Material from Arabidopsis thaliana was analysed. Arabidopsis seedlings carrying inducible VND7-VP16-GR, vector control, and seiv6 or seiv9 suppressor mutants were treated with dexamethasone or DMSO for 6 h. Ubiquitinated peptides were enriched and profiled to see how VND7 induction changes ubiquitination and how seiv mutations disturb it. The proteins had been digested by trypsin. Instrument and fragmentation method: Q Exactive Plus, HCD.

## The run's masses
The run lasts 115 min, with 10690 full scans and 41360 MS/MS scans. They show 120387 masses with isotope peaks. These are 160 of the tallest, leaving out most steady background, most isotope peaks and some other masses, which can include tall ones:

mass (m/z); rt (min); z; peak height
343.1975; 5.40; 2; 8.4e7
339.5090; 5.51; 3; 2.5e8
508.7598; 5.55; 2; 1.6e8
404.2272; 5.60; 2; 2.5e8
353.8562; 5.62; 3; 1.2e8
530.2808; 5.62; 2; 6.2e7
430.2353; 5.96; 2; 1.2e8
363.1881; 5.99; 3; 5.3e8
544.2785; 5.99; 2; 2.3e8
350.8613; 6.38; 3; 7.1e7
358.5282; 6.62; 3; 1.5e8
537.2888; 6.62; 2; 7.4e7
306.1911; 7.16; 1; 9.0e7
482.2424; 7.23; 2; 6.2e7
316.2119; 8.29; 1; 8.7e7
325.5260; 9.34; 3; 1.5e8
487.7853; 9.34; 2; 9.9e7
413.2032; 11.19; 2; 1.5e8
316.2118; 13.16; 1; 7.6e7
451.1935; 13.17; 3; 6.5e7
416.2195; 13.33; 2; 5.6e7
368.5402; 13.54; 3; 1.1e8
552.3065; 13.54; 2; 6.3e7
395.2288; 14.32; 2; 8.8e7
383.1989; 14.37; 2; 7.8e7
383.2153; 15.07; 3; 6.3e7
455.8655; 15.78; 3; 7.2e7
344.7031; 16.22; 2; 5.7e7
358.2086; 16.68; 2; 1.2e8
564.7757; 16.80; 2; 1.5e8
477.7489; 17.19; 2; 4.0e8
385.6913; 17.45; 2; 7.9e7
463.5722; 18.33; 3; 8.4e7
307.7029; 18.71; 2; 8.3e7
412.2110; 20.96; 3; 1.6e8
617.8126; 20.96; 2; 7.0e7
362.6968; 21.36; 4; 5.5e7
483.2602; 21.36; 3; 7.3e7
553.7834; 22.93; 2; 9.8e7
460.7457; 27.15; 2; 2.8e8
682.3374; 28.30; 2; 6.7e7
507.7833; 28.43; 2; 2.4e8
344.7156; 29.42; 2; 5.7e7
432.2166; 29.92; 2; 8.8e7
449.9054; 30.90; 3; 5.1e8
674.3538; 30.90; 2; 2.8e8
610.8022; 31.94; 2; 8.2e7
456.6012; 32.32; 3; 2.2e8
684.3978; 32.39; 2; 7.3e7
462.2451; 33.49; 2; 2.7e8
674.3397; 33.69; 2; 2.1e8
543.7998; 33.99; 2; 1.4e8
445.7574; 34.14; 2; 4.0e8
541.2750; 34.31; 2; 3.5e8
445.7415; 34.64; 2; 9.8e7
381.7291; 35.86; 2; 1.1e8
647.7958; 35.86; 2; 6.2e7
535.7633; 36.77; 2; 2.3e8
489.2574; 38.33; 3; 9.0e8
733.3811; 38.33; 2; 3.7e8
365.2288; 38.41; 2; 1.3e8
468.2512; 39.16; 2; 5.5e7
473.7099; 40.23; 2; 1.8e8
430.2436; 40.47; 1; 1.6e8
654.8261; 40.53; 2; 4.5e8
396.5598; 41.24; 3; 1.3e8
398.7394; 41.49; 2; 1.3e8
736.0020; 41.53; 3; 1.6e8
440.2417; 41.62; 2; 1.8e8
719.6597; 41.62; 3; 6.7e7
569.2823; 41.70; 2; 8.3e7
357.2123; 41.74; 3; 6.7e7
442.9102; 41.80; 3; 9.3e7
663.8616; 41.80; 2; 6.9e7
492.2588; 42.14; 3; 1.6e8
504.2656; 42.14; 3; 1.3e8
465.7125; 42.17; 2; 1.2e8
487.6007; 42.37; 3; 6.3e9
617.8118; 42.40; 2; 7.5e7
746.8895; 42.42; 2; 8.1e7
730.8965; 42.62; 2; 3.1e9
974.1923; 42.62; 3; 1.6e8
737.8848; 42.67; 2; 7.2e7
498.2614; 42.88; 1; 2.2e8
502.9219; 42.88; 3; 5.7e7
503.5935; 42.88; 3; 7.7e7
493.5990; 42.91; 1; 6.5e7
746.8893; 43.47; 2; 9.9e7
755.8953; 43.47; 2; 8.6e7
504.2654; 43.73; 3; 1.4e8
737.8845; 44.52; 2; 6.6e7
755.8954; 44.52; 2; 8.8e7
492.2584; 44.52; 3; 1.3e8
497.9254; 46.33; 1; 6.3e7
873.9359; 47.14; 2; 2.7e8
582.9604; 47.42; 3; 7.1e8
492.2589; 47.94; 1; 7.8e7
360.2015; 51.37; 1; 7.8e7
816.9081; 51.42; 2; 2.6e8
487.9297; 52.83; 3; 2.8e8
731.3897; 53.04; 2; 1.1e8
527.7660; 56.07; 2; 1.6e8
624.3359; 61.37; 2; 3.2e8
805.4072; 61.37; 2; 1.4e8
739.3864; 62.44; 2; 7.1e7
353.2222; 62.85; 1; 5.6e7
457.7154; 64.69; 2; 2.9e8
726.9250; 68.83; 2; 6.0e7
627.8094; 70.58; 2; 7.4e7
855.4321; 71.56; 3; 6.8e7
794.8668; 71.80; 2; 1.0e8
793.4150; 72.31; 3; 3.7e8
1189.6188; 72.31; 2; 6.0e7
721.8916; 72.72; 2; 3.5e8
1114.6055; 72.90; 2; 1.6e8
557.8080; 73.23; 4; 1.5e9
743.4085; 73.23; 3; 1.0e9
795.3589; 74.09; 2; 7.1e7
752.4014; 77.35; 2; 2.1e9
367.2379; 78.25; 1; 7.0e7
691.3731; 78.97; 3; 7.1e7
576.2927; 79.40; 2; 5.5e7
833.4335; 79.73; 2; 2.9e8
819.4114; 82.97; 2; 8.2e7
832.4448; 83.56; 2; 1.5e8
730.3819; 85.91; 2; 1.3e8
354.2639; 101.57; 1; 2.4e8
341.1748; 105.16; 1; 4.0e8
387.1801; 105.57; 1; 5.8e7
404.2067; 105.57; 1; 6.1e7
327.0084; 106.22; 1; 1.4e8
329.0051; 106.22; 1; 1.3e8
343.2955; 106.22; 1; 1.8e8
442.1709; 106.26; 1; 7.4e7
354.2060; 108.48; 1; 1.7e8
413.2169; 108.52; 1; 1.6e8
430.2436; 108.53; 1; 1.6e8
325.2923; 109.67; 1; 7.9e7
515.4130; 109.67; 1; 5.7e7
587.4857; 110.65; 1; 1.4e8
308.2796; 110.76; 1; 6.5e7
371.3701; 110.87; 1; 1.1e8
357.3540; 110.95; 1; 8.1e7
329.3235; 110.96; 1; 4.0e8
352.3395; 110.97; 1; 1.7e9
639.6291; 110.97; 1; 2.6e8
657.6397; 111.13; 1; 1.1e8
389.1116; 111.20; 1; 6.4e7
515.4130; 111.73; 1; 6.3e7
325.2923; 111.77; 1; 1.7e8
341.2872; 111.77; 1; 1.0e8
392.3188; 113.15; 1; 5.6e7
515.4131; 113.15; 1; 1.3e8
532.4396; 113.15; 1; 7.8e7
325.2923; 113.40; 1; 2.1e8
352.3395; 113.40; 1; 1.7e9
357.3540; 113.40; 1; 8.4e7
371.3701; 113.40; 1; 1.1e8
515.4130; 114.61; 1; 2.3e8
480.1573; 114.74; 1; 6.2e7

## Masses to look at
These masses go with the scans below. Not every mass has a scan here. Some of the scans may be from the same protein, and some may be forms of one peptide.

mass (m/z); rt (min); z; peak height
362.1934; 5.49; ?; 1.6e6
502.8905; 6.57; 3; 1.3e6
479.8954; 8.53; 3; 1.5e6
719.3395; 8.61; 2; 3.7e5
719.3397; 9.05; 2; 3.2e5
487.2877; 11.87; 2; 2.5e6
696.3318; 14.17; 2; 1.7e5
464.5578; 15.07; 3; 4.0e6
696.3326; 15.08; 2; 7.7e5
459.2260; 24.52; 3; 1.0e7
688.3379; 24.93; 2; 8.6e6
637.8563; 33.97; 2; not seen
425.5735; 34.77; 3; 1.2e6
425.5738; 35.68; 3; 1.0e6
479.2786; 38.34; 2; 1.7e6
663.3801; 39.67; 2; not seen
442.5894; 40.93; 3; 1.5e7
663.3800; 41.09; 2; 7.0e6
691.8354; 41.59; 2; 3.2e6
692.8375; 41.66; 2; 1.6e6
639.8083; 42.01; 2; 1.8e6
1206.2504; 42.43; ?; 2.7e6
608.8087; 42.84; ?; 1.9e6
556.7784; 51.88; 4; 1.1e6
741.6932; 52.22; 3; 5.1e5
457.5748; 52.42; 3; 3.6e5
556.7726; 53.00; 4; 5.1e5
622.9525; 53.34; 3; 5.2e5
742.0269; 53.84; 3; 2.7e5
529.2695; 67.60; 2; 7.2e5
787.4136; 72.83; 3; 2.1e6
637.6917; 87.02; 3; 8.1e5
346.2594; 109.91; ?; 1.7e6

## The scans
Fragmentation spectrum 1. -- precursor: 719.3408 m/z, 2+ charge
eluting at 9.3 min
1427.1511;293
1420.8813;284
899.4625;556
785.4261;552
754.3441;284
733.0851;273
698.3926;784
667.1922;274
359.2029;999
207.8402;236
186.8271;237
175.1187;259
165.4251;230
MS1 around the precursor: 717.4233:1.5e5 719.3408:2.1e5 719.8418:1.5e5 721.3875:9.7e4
Fragment ions: 175.1187 y(1) +R, 359.2029 y(3) +PS, 698.3926 y(5) +PK(gg), 785.4261 y(6) +S, 899.4625 y(7) +N
Candidate: GGSSSYNSPK(gg)PSR (90%)

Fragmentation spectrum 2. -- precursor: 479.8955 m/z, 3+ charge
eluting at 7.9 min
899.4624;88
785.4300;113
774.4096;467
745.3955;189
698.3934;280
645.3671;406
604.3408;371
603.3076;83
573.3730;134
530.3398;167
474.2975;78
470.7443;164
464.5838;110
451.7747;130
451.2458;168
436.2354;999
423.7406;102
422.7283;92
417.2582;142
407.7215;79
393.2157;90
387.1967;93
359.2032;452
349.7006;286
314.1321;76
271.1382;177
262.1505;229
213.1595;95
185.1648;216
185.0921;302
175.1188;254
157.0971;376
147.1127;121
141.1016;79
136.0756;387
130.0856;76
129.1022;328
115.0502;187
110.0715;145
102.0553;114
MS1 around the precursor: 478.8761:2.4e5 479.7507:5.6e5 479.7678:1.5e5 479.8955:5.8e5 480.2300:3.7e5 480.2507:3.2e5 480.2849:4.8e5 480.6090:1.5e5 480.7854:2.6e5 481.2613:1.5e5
The same neutral mass as scan 1, at another charge. Shared peaks include that scan's y(1), y(3), y(5), y(6) and y(7).
Fragment ions: 175.1188 y(1) +R, 262.1505 y(2) +S, 359.2032 y(3) +P, 698.3934 y(5) +PK(gg), 349.7006 y(5) 2+, 785.4300 y(6) +S, 393.2157 y(6) 2+, 899.4624 y(7) +N, 115.0502 b(2) +GG, 136.0756 immonium Y
Candidate: GGSSSYNSPK(gg)PSR (99%)

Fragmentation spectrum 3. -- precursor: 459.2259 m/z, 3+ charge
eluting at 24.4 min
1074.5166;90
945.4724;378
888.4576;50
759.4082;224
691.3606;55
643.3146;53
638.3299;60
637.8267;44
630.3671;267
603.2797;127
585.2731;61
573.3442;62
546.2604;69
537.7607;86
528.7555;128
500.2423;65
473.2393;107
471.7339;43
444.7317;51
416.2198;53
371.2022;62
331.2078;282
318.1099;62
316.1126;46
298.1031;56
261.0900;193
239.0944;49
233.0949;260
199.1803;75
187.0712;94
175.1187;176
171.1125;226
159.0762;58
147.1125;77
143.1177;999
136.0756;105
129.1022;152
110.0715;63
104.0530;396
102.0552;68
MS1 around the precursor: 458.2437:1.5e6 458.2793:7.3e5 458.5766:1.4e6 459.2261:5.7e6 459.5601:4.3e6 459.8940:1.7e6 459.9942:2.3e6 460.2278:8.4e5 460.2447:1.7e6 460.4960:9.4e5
Fragment ions: 175.1187 y(1) +R, 331.2078 y(3) +GV, 573.3442 y(4) +K(gg), 630.3671 y(5) +G, 759.4082 y(6) +E, 888.4576 y(7) +E, 444.7317 y(7) 2+, 945.4724 y(8) +G, 473.2393 y(8) 2+, 1074.5166 y(9) +E, 537.7607 y(9) 2+, 603.2797 y(10) 2+ +M, 171.1125 b(2) +GL, 371.2022 y(6)-H2O 2+, 528.7555 y(9)-H2O 2+, 143.1177 a(2), 159.0762 internal EG-CO, 187.0712 internal EG, 233.0949 internal ME-CO, 261.0900 internal ME, 298.1031 internal EGE-H2O, 316.1126 internal EGE, 318.1099 internal MEG, 102.0552 immonium E, 104.0530 immonium M
Candidate: GLMEGEEGK(gg)GVR (99%)

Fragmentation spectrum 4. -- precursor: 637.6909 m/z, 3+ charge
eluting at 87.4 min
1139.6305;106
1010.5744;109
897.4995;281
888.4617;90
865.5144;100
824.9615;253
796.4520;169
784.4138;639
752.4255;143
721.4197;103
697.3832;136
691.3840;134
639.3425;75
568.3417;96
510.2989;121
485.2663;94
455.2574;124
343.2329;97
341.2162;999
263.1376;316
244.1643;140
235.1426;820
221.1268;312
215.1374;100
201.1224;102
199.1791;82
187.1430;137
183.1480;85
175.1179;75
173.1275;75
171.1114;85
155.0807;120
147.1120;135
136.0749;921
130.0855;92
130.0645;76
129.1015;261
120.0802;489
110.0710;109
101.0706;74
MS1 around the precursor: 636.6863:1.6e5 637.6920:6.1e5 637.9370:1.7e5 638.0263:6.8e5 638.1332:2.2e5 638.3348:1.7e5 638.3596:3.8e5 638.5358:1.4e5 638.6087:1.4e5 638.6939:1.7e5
Fragment ions: 147.1120 y(1) +K, 244.1643 y(2) +P, 341.2162 y(3) +P, 171.1114 y(3) 2+, 455.2574 y(4) +N, 568.3417 y(5) +L, 697.3832 y(6) +E, 784.4138 y(7) +S, 897.4995 y(8) +L, 1010.5744 y(9) +L, 1139.6305 y(10) +E, 691.3840 y(11) 2+ +K(gg), 796.4520 y(13) 2+ +PI, 824.9615 y(14) 2+ +G, 263.1376 b(2) +VY, 129.1015 y(1)-H2O, 130.0855 y(1)-NH3, 235.1426 a(2), 155.0807 internal GP, 173.1275 internal LS-CO, 201.1224 internal LS, 485.2663 internal IK(gg)E, 510.2989 internal GPIK(gg), 136.0749 immonium Y
Candidate: VYGPIK(gg)ELLSELNPPK (99%)

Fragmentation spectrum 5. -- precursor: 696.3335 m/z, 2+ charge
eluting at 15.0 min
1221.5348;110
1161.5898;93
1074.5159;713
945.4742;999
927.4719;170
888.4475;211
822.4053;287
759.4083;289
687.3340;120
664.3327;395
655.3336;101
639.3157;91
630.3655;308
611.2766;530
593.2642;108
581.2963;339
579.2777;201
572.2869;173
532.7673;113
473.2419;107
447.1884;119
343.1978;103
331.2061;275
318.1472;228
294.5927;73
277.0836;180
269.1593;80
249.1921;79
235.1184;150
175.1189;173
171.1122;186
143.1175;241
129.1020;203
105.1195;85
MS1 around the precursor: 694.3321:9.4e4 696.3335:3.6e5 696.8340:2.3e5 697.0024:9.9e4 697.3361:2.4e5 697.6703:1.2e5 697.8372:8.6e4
Relative to scan 3, this peptide measures about 16.00 Da heavier. Recurring here: scan 3's y(1), y(3), y(5), y(6), y(7), y(8), y(8) 2+ and y(9). Shifted by that mass, divided by the ion's charge: scan 3's y(10) 2+ to 611.2766.
Fragment ions: 175.1189 y(1) +R, 331.2061 y(3) +GV, 630.3655 y(5) +GK(gg), 759.4083 y(6) +E, 888.4475 y(7) +E, 945.4742 y(8) +G, 473.2419 y(8) 2+, 1074.5159 y(9) +E, 1221.5348 y(10) +M(ox), 611.2766 y(10) 2+, 171.1122 b(2) +GL, 318.1472 b(3) +M(ox), 447.1884 b(4) +E, 927.4719 y(8)-H2O, 579.2777 y(10)-CH4SO 2+, 143.1175 a(2), 664.3327 precursor-CH4SO 2+, 687.3340 precursor-H2O 2+, 277.0836 internal M(ox)E
Candidate: GLM(ox)EGEEGK(gg)GVR (99%)

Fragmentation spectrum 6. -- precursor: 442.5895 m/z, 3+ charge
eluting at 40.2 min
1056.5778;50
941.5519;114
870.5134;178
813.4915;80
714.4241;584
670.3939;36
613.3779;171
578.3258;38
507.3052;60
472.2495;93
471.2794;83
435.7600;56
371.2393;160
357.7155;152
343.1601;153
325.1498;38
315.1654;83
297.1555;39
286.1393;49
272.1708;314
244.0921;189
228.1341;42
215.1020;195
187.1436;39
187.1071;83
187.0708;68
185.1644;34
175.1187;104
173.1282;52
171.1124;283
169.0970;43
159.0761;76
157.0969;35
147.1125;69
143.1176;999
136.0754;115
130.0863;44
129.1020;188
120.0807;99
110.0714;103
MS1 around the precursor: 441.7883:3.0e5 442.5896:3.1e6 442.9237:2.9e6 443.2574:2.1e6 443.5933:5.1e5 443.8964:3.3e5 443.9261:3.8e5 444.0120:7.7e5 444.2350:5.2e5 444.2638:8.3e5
Fragment ions: 175.1187 y(1) +R, 272.1708 y(2) +P, 371.2393 y(3) +V, 613.3779 y(4) +K(gg), 714.4241 y(5) +T, 357.7155 y(5) 2+, 813.4915 y(6) +V, 870.5134 y(7) +G, 435.7600 y(7) 2+, 941.5519 y(8) +A, 471.2794 y(8) 2+, 1056.5778 y(9) +D, 578.3258 y(10) 2+ +V, 171.1124 b(2) +GL, 143.1176 a(2), 129.1020 internal GV-CO, 157.0969 internal GV, 159.0761 internal DA-CO, 187.0708 internal DA, 187.1071 internal VD-CO, 215.1020 internal VD, 228.1341 internal AGV, 244.0921 internal DAG, 286.1393 internal VDA, 343.1601 internal VDAG
Candidate: GLVDAGVTK(gg)VPR (99%)

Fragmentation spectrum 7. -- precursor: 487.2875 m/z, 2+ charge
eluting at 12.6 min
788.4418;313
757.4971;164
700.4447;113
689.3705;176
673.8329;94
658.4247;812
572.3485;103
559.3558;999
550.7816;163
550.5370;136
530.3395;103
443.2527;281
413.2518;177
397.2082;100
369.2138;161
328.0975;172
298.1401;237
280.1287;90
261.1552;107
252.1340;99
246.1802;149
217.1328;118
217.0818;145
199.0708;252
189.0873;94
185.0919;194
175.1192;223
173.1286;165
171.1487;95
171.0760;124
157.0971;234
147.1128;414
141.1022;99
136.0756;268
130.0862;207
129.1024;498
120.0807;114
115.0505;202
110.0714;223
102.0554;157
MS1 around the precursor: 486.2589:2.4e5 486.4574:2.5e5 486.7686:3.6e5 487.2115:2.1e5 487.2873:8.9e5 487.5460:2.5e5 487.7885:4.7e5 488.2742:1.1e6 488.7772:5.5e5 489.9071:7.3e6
Fragment ions: 147.1128 y(1) +K, 246.1802 y(2) +V, 559.3558 y(4) +AK(gg), 658.4247 y(5) +V, 757.4971 y(6) +V, 217.0818 b(2) +ES, 129.1024 y(1)-H2O, 130.0862 y(1)-NH3, 199.0708 b(2)-H2O, 298.1401 b(3)-H2O, 397.2082 b(4)-H2O, 102.0554 a(1), 189.0873 a(2), 413.2518 internal VAK(gg)
Candidate: ESVVAK(gg)VK (99%)

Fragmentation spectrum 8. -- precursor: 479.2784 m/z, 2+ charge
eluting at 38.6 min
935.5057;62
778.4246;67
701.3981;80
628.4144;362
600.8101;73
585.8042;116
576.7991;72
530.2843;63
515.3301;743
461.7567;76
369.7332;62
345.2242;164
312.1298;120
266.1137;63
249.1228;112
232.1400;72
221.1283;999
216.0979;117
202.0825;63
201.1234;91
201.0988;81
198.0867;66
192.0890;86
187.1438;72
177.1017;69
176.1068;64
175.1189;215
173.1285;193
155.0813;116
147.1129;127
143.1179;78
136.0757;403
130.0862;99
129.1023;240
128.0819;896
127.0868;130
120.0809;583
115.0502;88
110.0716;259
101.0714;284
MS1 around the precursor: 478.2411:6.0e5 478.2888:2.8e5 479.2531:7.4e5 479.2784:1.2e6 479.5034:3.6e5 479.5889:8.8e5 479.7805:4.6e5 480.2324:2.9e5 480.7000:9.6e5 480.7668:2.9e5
Fragment ions: 175.1189 y(1) +R, 345.2242 y(3) +GL, 515.3301 y(5) +GI, 628.4144 y(6) +I, 115.0502 b(2) +GG, 202.0825 b(3) +S, 312.1298 b(4)-H2O, 101.0714 immonium Q
Candidate: GGSQIGIGLR (99%)

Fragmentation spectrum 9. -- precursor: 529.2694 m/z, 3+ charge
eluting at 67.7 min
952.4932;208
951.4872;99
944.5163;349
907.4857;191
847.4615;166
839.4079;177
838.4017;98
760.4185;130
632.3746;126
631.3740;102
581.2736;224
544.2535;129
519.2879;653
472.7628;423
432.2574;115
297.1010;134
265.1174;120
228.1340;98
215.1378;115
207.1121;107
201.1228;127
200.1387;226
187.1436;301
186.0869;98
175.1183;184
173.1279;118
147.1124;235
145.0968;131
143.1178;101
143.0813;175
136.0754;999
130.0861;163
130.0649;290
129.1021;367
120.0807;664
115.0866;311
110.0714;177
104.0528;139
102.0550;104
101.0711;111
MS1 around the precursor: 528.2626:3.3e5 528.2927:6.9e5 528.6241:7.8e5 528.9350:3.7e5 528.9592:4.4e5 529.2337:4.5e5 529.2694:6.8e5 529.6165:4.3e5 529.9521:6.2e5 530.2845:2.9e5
Fragment ions: 147.1124 y(1) +K, 631.3740 y(4) +K(gg)LE, 760.4185 y(5) +E, 907.4857 y(6) +F, 143.0813 b(2) +AA, 129.1021 y(1)-H2O, 130.0861 y(1)-NH3, 115.0866 a(2), 102.0550 immonium E, 120.0807 immonium F, 136.0754 immonium Y, 632.3746 y(4) isotope
Candidate: AAYDGSLFEK(gg)LEK as its M+1 isotope (90%)

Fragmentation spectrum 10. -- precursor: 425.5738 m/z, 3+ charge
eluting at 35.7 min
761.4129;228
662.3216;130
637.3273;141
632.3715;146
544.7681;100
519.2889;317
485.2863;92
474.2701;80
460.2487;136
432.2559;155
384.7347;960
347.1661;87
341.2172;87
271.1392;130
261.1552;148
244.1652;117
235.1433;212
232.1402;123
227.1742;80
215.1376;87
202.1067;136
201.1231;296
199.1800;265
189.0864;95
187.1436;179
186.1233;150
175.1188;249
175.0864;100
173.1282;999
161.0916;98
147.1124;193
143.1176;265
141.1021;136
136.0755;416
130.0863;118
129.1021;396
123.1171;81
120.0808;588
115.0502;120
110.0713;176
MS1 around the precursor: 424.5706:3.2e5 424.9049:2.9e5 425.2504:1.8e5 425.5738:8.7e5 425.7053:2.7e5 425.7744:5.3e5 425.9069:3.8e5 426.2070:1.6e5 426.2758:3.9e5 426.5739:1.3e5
Fragment ions: 175.1188 y(1) +R, 432.2559 y(4) +GTV, 519.2889 y(5) +S, 632.3715 y(6) +L, 761.4129 y(7) +E, 201.1231 b(2) +SI, 173.1282 a(2), 244.1652 a(3)
Candidate: SIAK(gg)ELSGTVR (99%)

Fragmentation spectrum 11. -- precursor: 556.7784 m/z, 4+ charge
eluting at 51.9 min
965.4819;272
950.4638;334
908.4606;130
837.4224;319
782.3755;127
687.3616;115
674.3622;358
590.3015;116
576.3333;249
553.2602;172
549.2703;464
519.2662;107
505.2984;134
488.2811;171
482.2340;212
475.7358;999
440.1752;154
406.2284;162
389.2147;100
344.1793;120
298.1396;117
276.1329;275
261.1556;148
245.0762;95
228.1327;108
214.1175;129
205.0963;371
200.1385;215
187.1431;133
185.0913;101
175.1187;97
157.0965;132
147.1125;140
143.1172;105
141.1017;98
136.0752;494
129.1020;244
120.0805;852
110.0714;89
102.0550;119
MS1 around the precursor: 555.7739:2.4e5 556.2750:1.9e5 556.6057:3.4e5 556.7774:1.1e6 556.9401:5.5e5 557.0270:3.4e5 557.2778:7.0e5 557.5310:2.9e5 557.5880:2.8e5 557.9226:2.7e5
Fragment ions: 175.1187 y(1) +R, 519.2662 y(4) +ASW, 590.3015 y(5) +A, 687.3616 y(6) +P, 344.1793 y(6) 2+, 102.0550 immonium E, 110.0714 immonium H, 136.0752 immonium Y
Candidate: LK(gg)YHSNADLYESPAASWR as its M+2 isotope (55%)

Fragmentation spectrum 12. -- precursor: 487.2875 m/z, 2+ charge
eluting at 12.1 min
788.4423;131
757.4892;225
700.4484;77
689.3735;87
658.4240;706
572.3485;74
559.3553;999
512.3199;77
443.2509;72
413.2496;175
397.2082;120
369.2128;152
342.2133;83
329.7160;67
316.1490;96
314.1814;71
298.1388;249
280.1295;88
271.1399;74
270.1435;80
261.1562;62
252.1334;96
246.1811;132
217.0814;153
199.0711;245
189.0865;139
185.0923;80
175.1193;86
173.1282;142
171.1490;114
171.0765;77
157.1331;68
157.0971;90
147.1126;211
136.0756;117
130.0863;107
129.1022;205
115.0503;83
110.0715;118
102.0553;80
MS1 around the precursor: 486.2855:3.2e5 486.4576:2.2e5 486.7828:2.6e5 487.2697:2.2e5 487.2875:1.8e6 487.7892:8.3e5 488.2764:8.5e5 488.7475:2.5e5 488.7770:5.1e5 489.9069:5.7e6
The same precursor as scan 7. Recurring here: scan 7's b(2), y(1), y(2), y(4), y(5) and y(6).
Fragment ions: 147.1126 y(1) +K, 246.1811 y(2) +V, 559.3553 y(4) +AK(gg), 658.4240 y(5) +V, 329.7160 y(5) 2+, 757.4892 y(6) +V, 217.0814 b(2) +ES, 316.1490 b(3) +V, 129.1022 y(1)-H2O, 130.0863 y(1)-NH3, 199.0711 b(2)-H2O, 298.1388 b(3)-H2O, 397.2082 b(4)-H2O, 102.0553 a(1), 189.0865 a(2), 314.1814 internal AK(gg), 342.2133 internal K(gg)V, 413.2496 internal VAK(gg), 512.3199 internal VVAK(gg)
Candidate: ESVVAK(gg)VK (99%)

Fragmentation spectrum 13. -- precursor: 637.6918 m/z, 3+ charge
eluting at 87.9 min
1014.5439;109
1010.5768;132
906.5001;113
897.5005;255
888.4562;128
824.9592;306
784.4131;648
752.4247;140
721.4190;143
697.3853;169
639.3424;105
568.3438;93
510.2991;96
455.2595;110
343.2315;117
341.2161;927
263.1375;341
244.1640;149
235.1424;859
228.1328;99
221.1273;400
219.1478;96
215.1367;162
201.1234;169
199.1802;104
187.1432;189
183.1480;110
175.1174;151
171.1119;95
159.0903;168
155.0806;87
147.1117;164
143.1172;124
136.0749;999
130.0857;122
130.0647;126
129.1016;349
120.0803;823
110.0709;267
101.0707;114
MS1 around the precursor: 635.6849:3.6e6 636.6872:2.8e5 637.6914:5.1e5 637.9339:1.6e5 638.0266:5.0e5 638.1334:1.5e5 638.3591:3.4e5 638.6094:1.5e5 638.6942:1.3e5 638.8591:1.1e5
The same precursor as scan 4. Recurring here: that scan's y(3) 2+, y(4), y(5), y(6), y(7), y(8), y(9) and y(14) 2+.
Fragment ions: 147.1117 y(1) +K, 244.1640 y(2) +P, 341.2161 y(3) +P, 171.1119 y(3) 2+, 455.2595 y(4) +N, 228.1328 y(4) 2+, 568.3438 y(5) +L, 697.3853 y(6) +E, 784.4131 y(7) +S, 897.5005 y(8) +L, 1010.5768 y(9) +L, 824.9592 y(14) 2+, 906.5001 y(15) 2+ +Y, 263.1375 b(2) +VY, 1014.5439 b(8), 129.1016 y(1)-H2O, 130.0857 y(1)-NH3, 235.1424 a(2), 155.0806 internal GP, 201.1234 internal LS, 510.2991 internal GPIK(gg), 136.0749 immonium Y
Candidate: VYGPIK(gg)ELLSELNPPK (99%)

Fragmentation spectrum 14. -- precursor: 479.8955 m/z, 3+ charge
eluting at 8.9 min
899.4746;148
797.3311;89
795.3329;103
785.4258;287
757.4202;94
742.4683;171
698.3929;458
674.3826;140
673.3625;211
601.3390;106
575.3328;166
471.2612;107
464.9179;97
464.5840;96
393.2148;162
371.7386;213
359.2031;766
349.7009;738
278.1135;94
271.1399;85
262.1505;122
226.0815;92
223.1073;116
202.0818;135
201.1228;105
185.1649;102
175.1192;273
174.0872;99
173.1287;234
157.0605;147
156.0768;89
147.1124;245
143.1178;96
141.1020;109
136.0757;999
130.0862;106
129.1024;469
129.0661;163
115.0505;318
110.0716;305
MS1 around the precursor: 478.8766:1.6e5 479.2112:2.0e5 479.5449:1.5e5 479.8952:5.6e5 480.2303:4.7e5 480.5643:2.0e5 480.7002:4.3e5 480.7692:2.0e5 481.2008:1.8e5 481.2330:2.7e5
The same precursor as scan 2. The peaks in common include that scan's y(1), y(2), y(3), y(5), y(5) 2+, y(6), y(6) 2+ and y(7).
Fragment ions: 175.1192 y(1) +R, 262.1505 y(2) +S, 359.2031 y(3) +P, 601.3390 y(4) +K(gg), 698.3929 y(5) +P, 349.7009 y(5) 2+, 785.4258 y(6) +S, 393.2148 y(6) 2+, 899.4746 y(7) +N, 115.0505 b(2) +GG, 202.0818 b(3) +S, 174.0872 a(3), 278.1135 internal YN, 136.0757 immonium Y
Candidate: GGSSSYNSPK(gg)PSR (99%)

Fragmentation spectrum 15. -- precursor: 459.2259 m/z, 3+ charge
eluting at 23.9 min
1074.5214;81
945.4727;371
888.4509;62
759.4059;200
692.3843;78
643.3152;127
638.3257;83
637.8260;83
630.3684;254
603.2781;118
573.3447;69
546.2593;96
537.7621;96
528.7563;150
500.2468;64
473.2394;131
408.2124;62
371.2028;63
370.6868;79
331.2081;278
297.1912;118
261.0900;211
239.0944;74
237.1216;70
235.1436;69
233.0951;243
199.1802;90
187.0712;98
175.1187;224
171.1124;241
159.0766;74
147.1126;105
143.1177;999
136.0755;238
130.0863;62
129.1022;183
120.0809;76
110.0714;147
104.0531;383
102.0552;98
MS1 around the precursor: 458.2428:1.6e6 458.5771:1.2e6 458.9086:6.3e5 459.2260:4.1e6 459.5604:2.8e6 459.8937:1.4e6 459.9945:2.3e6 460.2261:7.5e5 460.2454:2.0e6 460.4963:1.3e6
Same precursor as scan 3. Recurring here: that scan's y(5), y(6), y(7), y(8), y(8) 2+, y(9), y(9) 2+ and y(10) 2+.
Fragment ions: 175.1187 y(1) +R, 331.2081 y(3) +GV, 573.3447 y(4) +K(gg), 630.3684 y(5) +G, 759.4059 y(6) +E, 888.4509 y(7) +E, 945.4727 y(8) +G, 473.2394 y(8) 2+, 1074.5214 y(9) +E, 537.7621 y(9) 2+, 603.2781 y(10) 2+ +M, 171.1124 b(2) +GL, 371.2028 y(6)-H2O 2+, 528.7563 y(9)-H2O 2+, 143.1177 a(2), 159.0766 internal EG-CO, 187.0712 internal EG, 233.0951 internal ME-CO, 261.0900 internal ME, 102.0552 immonium E, 104.0531 immonium M
Candidate: GLMEGEEGK(gg)GVR (99%)

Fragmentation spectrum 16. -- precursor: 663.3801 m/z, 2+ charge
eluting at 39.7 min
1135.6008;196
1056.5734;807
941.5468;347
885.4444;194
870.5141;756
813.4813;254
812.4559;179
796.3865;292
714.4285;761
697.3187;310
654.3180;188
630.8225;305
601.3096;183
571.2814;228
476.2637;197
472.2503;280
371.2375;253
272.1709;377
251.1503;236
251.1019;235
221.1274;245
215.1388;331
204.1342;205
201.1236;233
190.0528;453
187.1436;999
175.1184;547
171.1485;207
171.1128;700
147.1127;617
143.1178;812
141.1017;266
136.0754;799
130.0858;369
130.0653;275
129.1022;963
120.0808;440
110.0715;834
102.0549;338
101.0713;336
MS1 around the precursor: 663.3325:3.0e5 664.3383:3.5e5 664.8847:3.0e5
Same neutral mass as scan 6, at another charge. Recurring here: that scan's y(1), y(2), y(3), y(5), y(6), y(7), y(8) and y(9).
Fragment ions: 175.1184 y(1) +R, 272.1709 y(2) +P, 371.2375 y(3) +V, 714.4285 y(5) +TK(gg), 813.4813 y(6) +V, 870.5141 y(7) +G, 941.5468 y(8) +A, 1056.5734 y(9) +D, 171.1128 b(2) +GL, 143.1178 a(2)
Candidate: GLVDAGVTK(gg)VPR (99%)

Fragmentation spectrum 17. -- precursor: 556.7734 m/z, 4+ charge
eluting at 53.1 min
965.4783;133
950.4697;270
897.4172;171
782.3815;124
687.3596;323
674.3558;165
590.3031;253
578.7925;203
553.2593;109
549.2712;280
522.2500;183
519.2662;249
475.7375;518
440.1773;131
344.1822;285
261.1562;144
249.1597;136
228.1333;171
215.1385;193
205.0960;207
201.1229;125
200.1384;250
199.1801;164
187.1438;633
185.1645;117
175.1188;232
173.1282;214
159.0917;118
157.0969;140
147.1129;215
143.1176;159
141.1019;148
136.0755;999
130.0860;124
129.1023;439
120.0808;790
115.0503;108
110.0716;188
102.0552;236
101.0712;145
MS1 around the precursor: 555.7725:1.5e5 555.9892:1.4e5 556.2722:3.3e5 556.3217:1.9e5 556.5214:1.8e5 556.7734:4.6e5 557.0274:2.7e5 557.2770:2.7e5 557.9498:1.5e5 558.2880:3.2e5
Fragment ions: 175.1188 y(1) +R, 519.2662 y(4) +ASW, 590.3031 y(5) +A, 687.3596 y(6) +P, 344.1822 y(6) 2+, 522.2500 b(8) 2+, 578.7925 b(9) 2+ +L, 102.0552 immonium E, 110.0716 immonium H, 136.0755 immonium Y, 159.0917 immonium W
Candidate: LK(gg)YHSNADLYESPAASWR as its M+2 isotope (90%)

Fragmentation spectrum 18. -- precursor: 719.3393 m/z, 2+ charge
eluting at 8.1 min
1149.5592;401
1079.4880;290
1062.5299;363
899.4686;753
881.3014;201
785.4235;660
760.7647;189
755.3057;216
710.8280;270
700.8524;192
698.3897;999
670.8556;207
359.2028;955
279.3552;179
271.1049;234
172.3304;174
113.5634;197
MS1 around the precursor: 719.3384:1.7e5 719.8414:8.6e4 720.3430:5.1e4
The same neutral mass as scan 2, in a different charge state and at about the same time. Recurring here: scan 2's y(3), y(5), y(6) and y(7).
Fragment ions: 359.2028 y(3) +PSR, 698.3897 y(5) +PK(gg), 785.4235 y(6) +S, 899.4686 y(7) +N, 1062.5299 y(8) +Y, 1149.5592 y(9) +S, 271.1049 b(4)-H2O, 710.8280 precursor-NH3 2+
Candidate: GGSSSYNSPK(gg)PSR (99%)

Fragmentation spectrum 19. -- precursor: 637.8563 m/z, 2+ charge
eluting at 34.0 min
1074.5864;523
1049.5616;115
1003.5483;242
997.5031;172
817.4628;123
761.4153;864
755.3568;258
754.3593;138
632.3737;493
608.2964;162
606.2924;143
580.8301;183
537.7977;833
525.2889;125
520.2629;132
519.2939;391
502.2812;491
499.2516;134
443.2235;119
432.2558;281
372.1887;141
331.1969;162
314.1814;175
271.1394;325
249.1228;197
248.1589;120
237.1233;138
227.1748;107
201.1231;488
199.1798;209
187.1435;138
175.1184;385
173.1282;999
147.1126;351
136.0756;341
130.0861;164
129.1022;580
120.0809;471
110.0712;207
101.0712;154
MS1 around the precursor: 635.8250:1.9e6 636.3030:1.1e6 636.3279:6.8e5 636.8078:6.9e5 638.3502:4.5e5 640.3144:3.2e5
Same neutral mass as scan 10, at another charge, but 2 min earlier. Shared peaks include that scan's b(2), y(1), y(4), y(5), y(6) and y(7).
Fragment ions: 175.1184 y(1) +R, 432.2558 y(4) +GTV, 519.2939 y(5) +S, 632.3737 y(6) +L, 761.4153 y(7) +E, 1003.5483 y(8) +K(gg), 502.2812 y(8) 2+, 1074.5864 y(9) +A, 537.7977 y(9) 2+, 201.1231 b(2) +SI, 173.1282 a(2), 314.1814 internal AK(gg), 372.1887 internal K(gg)E, 443.2235 internal AK(gg)E
Candidate: SIAK(gg)ELSGTVR (99%)

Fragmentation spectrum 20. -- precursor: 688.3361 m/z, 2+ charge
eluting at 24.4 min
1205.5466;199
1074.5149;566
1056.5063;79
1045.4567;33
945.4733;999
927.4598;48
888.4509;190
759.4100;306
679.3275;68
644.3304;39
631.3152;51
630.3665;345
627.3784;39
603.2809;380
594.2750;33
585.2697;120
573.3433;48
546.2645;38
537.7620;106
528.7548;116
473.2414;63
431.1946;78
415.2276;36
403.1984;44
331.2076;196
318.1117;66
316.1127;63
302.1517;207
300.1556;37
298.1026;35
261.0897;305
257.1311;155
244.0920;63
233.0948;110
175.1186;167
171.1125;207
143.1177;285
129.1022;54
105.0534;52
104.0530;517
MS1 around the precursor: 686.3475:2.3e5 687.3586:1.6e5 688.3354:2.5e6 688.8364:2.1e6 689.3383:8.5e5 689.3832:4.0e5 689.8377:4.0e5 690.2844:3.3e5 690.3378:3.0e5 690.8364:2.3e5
Same neutral mass as scan 3, in a different charge state and at about the same time. The peaks in common include that scan's y(5), y(6), y(7), y(8), y(8) 2+, y(9), y(9) 2+ and y(10) 2+.
Fragment ions: 175.1186 y(1) +R, 331.2076 y(3) +GV, 573.3433 y(4) +K(gg), 630.3665 y(5) +G, 759.4100 y(6) +E, 888.4509 y(7) +E, 945.4733 y(8) +G, 473.2414 y(8) 2+, 1074.5149 y(9) +E, 537.7620 y(9) 2+, 1205.5466 y(10) +M, 603.2809 y(10) 2+, 171.1125 b(2) +GL, 302.1517 b(3) +M, 431.1946 b(4) +E, 1045.4567 b(9), 927.4598 y(8)-H2O, 1056.5063 y(9)-H2O, 528.7548 y(9)-H2O 2+, 594.2750 y(10)-H2O 2+, 143.1177 a(2), 403.1984 a(4), 679.3275 precursor-H2O 2+, 233.0948 internal ME-CO, 261.0897 internal ME, 298.1026 internal EGE-H2O, 316.1127 internal EGE, 318.1117 internal MEG, 104.0530 immonium M
Candidate: GLMEGEEGK(gg)GVR (99%)

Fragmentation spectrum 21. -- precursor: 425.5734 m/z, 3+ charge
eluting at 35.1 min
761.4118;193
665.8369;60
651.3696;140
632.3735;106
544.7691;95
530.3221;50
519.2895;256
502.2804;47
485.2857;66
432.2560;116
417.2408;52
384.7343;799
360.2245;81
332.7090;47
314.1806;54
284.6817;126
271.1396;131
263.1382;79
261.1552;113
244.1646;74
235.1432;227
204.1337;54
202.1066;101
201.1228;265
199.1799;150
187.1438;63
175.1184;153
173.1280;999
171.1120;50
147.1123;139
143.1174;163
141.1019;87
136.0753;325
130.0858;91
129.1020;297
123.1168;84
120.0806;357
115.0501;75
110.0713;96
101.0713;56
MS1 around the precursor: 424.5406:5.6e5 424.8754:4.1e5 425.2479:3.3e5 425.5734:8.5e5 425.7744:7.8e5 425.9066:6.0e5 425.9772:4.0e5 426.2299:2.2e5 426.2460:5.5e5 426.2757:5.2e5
Same neutral mass as scan 19, at another charge. Recurring here: scan 19's b(2), y(1), y(4), y(5), y(6), y(7) and y(8) 2+.
Fragment ions: 175.1184 y(1) +R, 432.2560 y(4) +GTV, 519.2895 y(5) +S, 632.3735 y(6) +L, 761.4118 y(7) +E, 502.2804 y(8) 2+ +K(gg), 201.1228 b(2) +SI, 173.1280 a(2), 244.1646 a(3)
Candidate: SIAK(gg)ELSGTVR (99%)

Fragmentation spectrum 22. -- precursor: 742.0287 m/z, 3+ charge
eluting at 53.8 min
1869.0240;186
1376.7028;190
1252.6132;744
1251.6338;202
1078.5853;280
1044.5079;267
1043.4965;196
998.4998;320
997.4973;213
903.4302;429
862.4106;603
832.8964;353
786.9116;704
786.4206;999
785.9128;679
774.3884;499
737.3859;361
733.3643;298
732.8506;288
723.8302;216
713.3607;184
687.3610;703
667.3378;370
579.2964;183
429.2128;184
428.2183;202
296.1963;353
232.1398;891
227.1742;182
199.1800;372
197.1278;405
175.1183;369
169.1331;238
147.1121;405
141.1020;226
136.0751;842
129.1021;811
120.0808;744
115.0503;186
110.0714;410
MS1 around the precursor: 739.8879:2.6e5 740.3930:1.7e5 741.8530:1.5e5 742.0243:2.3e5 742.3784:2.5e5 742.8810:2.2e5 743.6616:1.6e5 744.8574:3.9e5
Fragment ions: 175.1183 y(1) +R, 687.3610 y(6), 774.3884 y(7) +S, 903.4302 y(8) +E, 429.2128 b(6) 2+, 1043.4965 b(8) +AD, 110.0714 immonium H, 136.0751 immonium Y, 1044.5079 b(8) isotope
Candidate: LK(gg)YHSNADLYESPAASWR as its M+2 isotope (90%)

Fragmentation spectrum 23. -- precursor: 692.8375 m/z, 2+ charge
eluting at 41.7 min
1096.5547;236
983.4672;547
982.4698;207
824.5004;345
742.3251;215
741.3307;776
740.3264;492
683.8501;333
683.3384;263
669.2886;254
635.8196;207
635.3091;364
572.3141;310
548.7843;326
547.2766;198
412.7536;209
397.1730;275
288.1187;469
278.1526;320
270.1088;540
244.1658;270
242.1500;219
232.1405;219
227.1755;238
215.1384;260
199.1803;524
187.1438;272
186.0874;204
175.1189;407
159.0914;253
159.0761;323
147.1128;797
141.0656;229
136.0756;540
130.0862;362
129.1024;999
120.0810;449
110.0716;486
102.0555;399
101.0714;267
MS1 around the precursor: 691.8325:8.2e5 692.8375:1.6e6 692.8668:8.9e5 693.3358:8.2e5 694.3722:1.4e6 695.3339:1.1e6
Fragment ions: 147.1128 y(1) +K, 278.1526 y(2) +M, 669.2886 y(5) +FDE, 740.3264 y(6) +A, 982.4698 y(7) +K(gg), 159.0761 b(2) +AS, 288.1187 b(3) +E, 129.1024 y(1)-H2O, 130.0862 y(1)-NH3, 141.0656 b(2)-H2O, 270.1088 b(3)-H2O, 102.0555 immonium E, 120.0810 immonium F, 741.3307 y(6) isotope, 983.4672 y(7) isotope
Candidate: ASELK(gg)AFDEMK as its M+2 isotope (99%)

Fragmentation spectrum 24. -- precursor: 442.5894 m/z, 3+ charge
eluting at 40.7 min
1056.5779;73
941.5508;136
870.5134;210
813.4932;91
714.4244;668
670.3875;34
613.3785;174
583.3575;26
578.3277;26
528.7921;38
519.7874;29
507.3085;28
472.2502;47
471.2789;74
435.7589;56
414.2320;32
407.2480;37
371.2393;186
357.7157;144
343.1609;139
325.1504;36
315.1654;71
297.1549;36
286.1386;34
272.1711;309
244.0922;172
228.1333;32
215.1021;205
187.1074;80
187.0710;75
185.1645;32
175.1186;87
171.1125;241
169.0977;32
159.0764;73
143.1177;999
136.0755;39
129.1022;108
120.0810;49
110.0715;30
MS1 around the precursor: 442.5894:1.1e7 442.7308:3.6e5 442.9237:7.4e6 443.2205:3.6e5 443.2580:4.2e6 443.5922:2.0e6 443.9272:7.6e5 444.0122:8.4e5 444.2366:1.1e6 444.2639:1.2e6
The same precursor as scan 6. The peaks in common include scan 6's y(5) 2+, y(6), y(7), y(7) 2+, y(8), y(8) 2+, y(9) and y(10) 2+.
Fragment ions: 175.1186 y(1) +R, 272.1711 y(2) +P, 371.2393 y(3) +V, 613.3785 y(4) +K(gg), 714.4244 y(5) +T, 357.7157 y(5) 2+, 813.4932 y(6) +V, 407.2480 y(6) 2+, 870.5134 y(7) +G, 435.7589 y(7) 2+, 941.5508 y(8) +A, 471.2789 y(8) 2+, 1056.5779 y(9) +D, 528.7921 y(9) 2+, 578.3277 y(10) 2+ +V, 171.1125 b(2) +GL, 519.7874 y(9)-H2O 2+, 143.1177 a(2), 159.0764 internal DA-CO, 187.0710 internal DA, 187.1074 internal VD-CO, 215.1021 internal VD, 228.1333 internal AGV, 244.0922 internal DAG, 286.1386 internal VDA, 343.1609 internal VDAG
Candidate: GLVDAGVTK(gg)VPR (99%)

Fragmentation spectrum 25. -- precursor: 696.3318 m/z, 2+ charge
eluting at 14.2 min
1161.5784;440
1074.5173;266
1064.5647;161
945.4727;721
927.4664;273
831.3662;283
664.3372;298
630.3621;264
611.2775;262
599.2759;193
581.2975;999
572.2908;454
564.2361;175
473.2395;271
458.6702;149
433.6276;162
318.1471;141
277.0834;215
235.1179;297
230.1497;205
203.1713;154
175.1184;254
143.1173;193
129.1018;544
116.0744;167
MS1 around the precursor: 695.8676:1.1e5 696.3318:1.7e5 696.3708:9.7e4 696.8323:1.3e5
The same precursor as scan 5. Recurring here: that scan's b(3), y(1), y(5), y(8), y(8) 2+, y(9) and y(10) 2+.
Fragment ions: 175.1184 y(1) +R, 630.3621 y(5), 945.4727 y(8) +GEE, 473.2395 y(8) 2+, 1074.5173 y(9) +E, 611.2775 y(10) 2+ +M(ox), 318.1471 b(3) +GLM(ox), 927.4664 y(8)-H2O, 143.1173 a(2)
Candidate: GLM(ox)EGEEGK(gg)GVR (90%)

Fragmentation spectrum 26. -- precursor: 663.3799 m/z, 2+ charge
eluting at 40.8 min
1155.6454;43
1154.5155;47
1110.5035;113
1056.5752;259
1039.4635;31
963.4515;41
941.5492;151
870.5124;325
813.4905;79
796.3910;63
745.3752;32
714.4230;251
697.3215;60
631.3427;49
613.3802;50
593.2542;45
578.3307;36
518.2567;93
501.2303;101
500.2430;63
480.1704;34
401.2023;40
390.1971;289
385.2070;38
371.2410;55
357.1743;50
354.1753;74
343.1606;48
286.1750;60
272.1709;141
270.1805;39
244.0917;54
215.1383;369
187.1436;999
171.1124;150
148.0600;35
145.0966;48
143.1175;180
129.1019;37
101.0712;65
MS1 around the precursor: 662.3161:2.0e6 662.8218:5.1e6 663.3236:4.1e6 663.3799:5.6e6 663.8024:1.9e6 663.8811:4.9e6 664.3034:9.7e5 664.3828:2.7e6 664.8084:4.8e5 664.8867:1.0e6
The same precursor as scan 16. Shared peaks include scan 16's b(2), y(2), y(3), y(5), y(6), y(7), y(8) and y(9).
Fragment ions: 272.1709 y(2) +PR, 371.2410 y(3) +V, 613.3802 y(4) +K(gg), 714.4230 y(5) +T, 813.4905 y(6) +V, 870.5124 y(7) +G, 941.5492 y(8) +A, 1056.5752 y(9) +D, 1155.6454 y(10) +V, 578.3307 y(10) 2+, 171.1124 b(2) +GL, 270.1805 b(3) +V, 385.2070 b(4) +D, 143.1175 a(2), 244.0917 internal DAG, 343.1606 internal VDAG
Candidate: GLVDAGVTK(gg)VPR (99%)

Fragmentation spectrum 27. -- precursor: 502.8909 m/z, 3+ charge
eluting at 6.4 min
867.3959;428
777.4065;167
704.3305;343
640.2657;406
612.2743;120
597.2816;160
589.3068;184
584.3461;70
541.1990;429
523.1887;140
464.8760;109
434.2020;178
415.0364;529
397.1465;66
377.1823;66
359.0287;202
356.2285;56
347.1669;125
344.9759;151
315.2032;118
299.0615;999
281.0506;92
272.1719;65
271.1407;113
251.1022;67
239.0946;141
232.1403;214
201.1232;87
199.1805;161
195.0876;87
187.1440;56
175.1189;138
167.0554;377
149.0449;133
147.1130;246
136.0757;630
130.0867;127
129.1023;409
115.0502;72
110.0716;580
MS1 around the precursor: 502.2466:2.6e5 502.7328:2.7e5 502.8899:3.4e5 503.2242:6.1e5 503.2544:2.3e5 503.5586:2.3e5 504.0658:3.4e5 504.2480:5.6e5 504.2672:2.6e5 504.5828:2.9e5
Fragment ions: 175.1189 y(1) +R, 232.1403 y(2) +G, 347.1669 y(3) +D, 589.3068 y(4) +K(gg), 704.3305 y(5) +D, 867.3959 y(6) +Y, 434.2020 y(6) 2+, 195.0876 b(2) +HG, 397.1465 b(4) +SD, 541.1990 b(6) +SG, 640.2657 b(7) +V, 523.1887 b(6)-H2O, 612.2743 a(7), 110.0716 immonium H, 136.0757 immonium Y
Candidate: HGSDSGVYDK(gg)DGR (99%)

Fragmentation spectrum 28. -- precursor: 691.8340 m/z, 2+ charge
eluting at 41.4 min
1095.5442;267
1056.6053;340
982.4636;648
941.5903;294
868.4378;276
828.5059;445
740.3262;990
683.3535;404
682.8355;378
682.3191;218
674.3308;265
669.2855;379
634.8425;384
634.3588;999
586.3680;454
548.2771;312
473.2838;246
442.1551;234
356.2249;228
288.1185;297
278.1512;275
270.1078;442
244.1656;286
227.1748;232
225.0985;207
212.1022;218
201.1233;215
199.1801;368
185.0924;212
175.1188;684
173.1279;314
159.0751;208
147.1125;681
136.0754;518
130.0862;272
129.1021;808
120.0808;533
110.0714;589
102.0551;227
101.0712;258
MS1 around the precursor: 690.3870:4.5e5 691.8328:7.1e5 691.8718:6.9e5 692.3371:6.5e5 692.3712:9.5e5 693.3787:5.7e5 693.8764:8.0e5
Fragment ions: 147.1125 y(1) +K, 278.1512 y(2) +M, 669.2855 y(5) +FDE, 740.3262 y(6) +A, 982.4636 y(7) +K(gg), 1095.5442 y(8) +L, 548.2771 y(8) 2+, 159.0751 b(2) +AS, 288.1185 b(3) +E, 129.1021 y(1)-H2O, 130.0862 y(1)-NH3, 270.1078 b(3)-H2O, 102.0551 immonium E, 120.0808 immonium F
Candidate: ASELK(gg)AFDEMK (99%)

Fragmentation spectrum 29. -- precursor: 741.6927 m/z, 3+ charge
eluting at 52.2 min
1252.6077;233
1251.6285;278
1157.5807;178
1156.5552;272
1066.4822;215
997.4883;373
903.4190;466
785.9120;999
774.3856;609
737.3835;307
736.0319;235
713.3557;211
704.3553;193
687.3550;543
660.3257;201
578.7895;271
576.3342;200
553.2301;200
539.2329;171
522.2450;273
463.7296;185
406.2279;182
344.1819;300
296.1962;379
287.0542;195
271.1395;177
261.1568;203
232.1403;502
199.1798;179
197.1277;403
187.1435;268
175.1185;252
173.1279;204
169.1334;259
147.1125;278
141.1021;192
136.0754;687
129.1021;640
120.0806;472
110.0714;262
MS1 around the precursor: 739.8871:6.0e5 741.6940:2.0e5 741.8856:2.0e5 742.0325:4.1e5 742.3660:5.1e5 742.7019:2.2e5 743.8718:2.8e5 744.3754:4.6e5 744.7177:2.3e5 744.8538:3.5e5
Fragment ions: 175.1185 y(1) +R, 687.3550 y(6), 344.1819 y(6) 2+, 774.3856 y(7) +S, 903.4190 y(8) +E, 1066.4822 y(9) +Y, 522.2450 b(8) 2+, 1156.5552 b(9) +L, 578.7895 b(9) 2+, 660.3257 b(10) 2+ +Y, 110.0714 immonium H, 136.0754 immonium Y
Candidate: LK(gg)YHSNADLYESPAASWR as its M+1 isotope (90%)

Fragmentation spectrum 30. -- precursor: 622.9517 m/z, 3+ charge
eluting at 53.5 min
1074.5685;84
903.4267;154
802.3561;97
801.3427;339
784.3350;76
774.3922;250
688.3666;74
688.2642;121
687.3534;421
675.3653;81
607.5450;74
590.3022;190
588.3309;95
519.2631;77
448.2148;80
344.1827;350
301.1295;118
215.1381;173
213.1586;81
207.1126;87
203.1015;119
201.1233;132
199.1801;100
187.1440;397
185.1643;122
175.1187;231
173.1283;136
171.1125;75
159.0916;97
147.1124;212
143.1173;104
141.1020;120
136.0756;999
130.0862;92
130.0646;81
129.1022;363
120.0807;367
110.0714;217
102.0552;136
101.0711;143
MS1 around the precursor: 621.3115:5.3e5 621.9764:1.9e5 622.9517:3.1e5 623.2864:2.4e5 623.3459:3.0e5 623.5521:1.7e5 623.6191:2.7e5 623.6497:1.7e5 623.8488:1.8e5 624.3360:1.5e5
Fragment ions: 175.1187 y(1) +R, 519.2631 y(4) +ASW, 590.3022 y(5) +A, 687.3534 y(6) +P, 344.1827 y(6) 2+, 774.3922 y(7) +S, 903.4267 y(8) +E, 301.1295 b(2) +YH, 688.2642 b(6), 801.3427 b(7) +L, 784.3350 b(7)-NH3, 102.0552 immonium E, 110.0714 immonium H, 136.0756 immonium Y, 159.0916 immonium W
Candidate: YHSNADLYESPAASWR (99%)

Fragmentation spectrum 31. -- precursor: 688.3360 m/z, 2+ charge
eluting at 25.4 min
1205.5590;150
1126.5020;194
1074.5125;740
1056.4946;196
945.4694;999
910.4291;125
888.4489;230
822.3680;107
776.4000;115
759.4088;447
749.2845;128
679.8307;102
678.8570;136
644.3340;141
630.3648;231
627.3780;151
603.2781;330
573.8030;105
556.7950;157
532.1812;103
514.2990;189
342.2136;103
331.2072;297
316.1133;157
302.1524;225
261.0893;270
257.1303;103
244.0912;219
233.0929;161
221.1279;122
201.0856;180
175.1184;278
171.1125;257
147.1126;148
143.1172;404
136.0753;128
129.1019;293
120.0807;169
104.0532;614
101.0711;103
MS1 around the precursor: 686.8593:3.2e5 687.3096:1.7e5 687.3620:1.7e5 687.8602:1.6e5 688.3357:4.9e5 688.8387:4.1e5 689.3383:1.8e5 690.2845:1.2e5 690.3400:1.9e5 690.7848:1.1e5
Same precursor as scan 20. Recurring here: scan 20's y(3), y(5), y(6), y(7), y(8), y(9), y(10) and y(10) 2+.
Fragment ions: 175.1184 y(1) +R, 331.2072 y(3) +GV, 630.3648 y(5) +GK(gg), 759.4088 y(6) +E, 888.4489 y(7) +E, 945.4694 y(8) +G, 1074.5125 y(9) +E, 1205.5590 y(10) +M, 603.2781 y(10) 2+, 171.1125 b(2) +GL, 302.1524 b(3) +M, 1056.4946 y(9)-H2O, 143.1172 a(2), 233.0929 internal ME-CO, 261.0893 internal ME, 316.1133 internal EGE, 104.0532 immonium M
Candidate: GLMEGEEGK(gg)GVR (99%)

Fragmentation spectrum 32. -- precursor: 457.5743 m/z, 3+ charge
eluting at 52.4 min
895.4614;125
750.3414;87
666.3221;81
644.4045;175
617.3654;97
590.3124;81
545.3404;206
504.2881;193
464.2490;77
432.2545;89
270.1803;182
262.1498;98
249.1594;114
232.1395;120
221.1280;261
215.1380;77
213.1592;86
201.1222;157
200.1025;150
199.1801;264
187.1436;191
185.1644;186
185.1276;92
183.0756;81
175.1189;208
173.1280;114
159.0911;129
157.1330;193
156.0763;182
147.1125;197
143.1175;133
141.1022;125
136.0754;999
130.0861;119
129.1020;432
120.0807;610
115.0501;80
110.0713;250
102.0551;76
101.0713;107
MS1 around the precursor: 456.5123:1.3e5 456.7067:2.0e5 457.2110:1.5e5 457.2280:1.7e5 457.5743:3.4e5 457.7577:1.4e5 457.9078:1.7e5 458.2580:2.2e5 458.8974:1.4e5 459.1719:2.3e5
Fragment ions: 175.1189 y(1) +R, 262.1498 y(2) +S, 504.2881 y(3) +K(gg), 617.3654 y(4) +L, 895.4614 y(6) +DY, 200.1025 b(2) +AQ, 183.0756 b(2)-NH3, 101.0713 immonium Q, 136.0754 immonium Y
Candidate: AQLYDYLK(gg)SR (95%)

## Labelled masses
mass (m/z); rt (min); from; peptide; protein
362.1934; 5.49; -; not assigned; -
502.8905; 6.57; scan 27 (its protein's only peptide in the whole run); HGSDSGVYDK(gg)DGR; PXG4 (rests on one peptide)
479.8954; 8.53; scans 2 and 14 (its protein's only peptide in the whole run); GGSSSYNSPK(gg)PSR; RGLG2 (rests on one peptide)
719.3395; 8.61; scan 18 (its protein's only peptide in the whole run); GGSSSYNSPK(gg)PSR; RGLG2 (rests on one peptide)
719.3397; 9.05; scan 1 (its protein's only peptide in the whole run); GGSSSYNSPK(gg)PSR; RGLG2 (rests on one peptide)
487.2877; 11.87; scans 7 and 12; ESVVAK(gg)VK; GSL-OH
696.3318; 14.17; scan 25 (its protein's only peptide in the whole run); GLM(ox)EGEEGK(gg)GVR; UGT72B1 (rests on one peptide)
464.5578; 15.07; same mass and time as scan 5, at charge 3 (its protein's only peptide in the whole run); GLM(ox)EGEEGK(gg)GVR; UGT72B1 (rests on one peptide)
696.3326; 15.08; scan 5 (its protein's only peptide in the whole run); GLM(ox)EGEEGK(gg)GVR; UGT72B1 (rests on one peptide)
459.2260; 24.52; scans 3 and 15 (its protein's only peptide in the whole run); GLMEGEEGK(gg)GVR; UGT72B1 (rests on one peptide)
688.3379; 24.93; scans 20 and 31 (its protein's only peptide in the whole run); GLMEGEEGK(gg)GVR; UGT72B1 (rests on one peptide)
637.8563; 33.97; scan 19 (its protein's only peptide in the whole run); SIAK(gg)ELSGTVR; RPL12A (or a close relative) (rests on one peptide)
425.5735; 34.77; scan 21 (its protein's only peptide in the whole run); SIAK(gg)ELSGTVR; RPL12A (or a close relative) (rests on one peptide)
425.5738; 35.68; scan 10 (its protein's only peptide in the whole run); SIAK(gg)ELSGTVR; RPL12A (or a close relative) (rests on one peptide)
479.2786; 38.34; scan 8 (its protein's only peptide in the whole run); GGSQIGIGLR; O3L6 (rests on one peptide)
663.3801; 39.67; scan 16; GLVDAGVTK(gg)VPR; GSL-OH
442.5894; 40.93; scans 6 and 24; GLVDAGVTK(gg)VPR; GSL-OH
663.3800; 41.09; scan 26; GLVDAGVTK(gg)VPR; GSL-OH
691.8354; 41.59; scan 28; ASELK(gg)AFDEMK; GSL-OH
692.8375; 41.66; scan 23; ASELK(gg)AFDEMK as its M+2 isotope; GSL-OH
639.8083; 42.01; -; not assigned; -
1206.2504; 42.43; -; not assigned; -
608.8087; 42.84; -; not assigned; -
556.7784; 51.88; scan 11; LK(gg)YHSNADLYESPAASWR as its M+2 isotope (uncertain); GSL-OH, if the peptide is right
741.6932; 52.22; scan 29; LK(gg)YHSNADLYESPAASWR as its M+1 isotope; GSL-OH
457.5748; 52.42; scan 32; AQLYDYLK(gg)SR; NOP5-1 (or a close relative)
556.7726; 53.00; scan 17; LK(gg)YHSNADLYESPAASWR as its M+2 isotope; GSL-OH
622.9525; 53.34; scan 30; YHSNADLYESPAASWR; GSL-OH
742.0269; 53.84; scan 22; LK(gg)YHSNADLYESPAASWR as its M+2 isotope; GSL-OH
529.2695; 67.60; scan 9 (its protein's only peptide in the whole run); AAYDGSLFEK(gg)LEK as its M+1 isotope; PXG4 (rests on one peptide)
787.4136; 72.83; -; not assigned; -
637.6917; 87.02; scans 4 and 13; VYGPIK(gg)ELLSELNPPK; GSL-OH
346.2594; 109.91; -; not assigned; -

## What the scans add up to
- Scans 4, 6, 7, 12, 13, 16, 17, 22, 23, 24, 26, 28, 29 and 30: 6 peptides of Probable 2-oxoacid dependent dioxygenase (GSL-OH, Q9SKK4). These scans cover residues 8-18, 23-34, 71-78, 129-146 and 316-331 of its 359 residues. Scan 11 may belong here too.
- Scans 9 and 27: 2 peptides of Probable peroxygenase 4 (PXG4, Q9CAB7). These scans cover residues 90-102 and 172-184 of its 195 residues.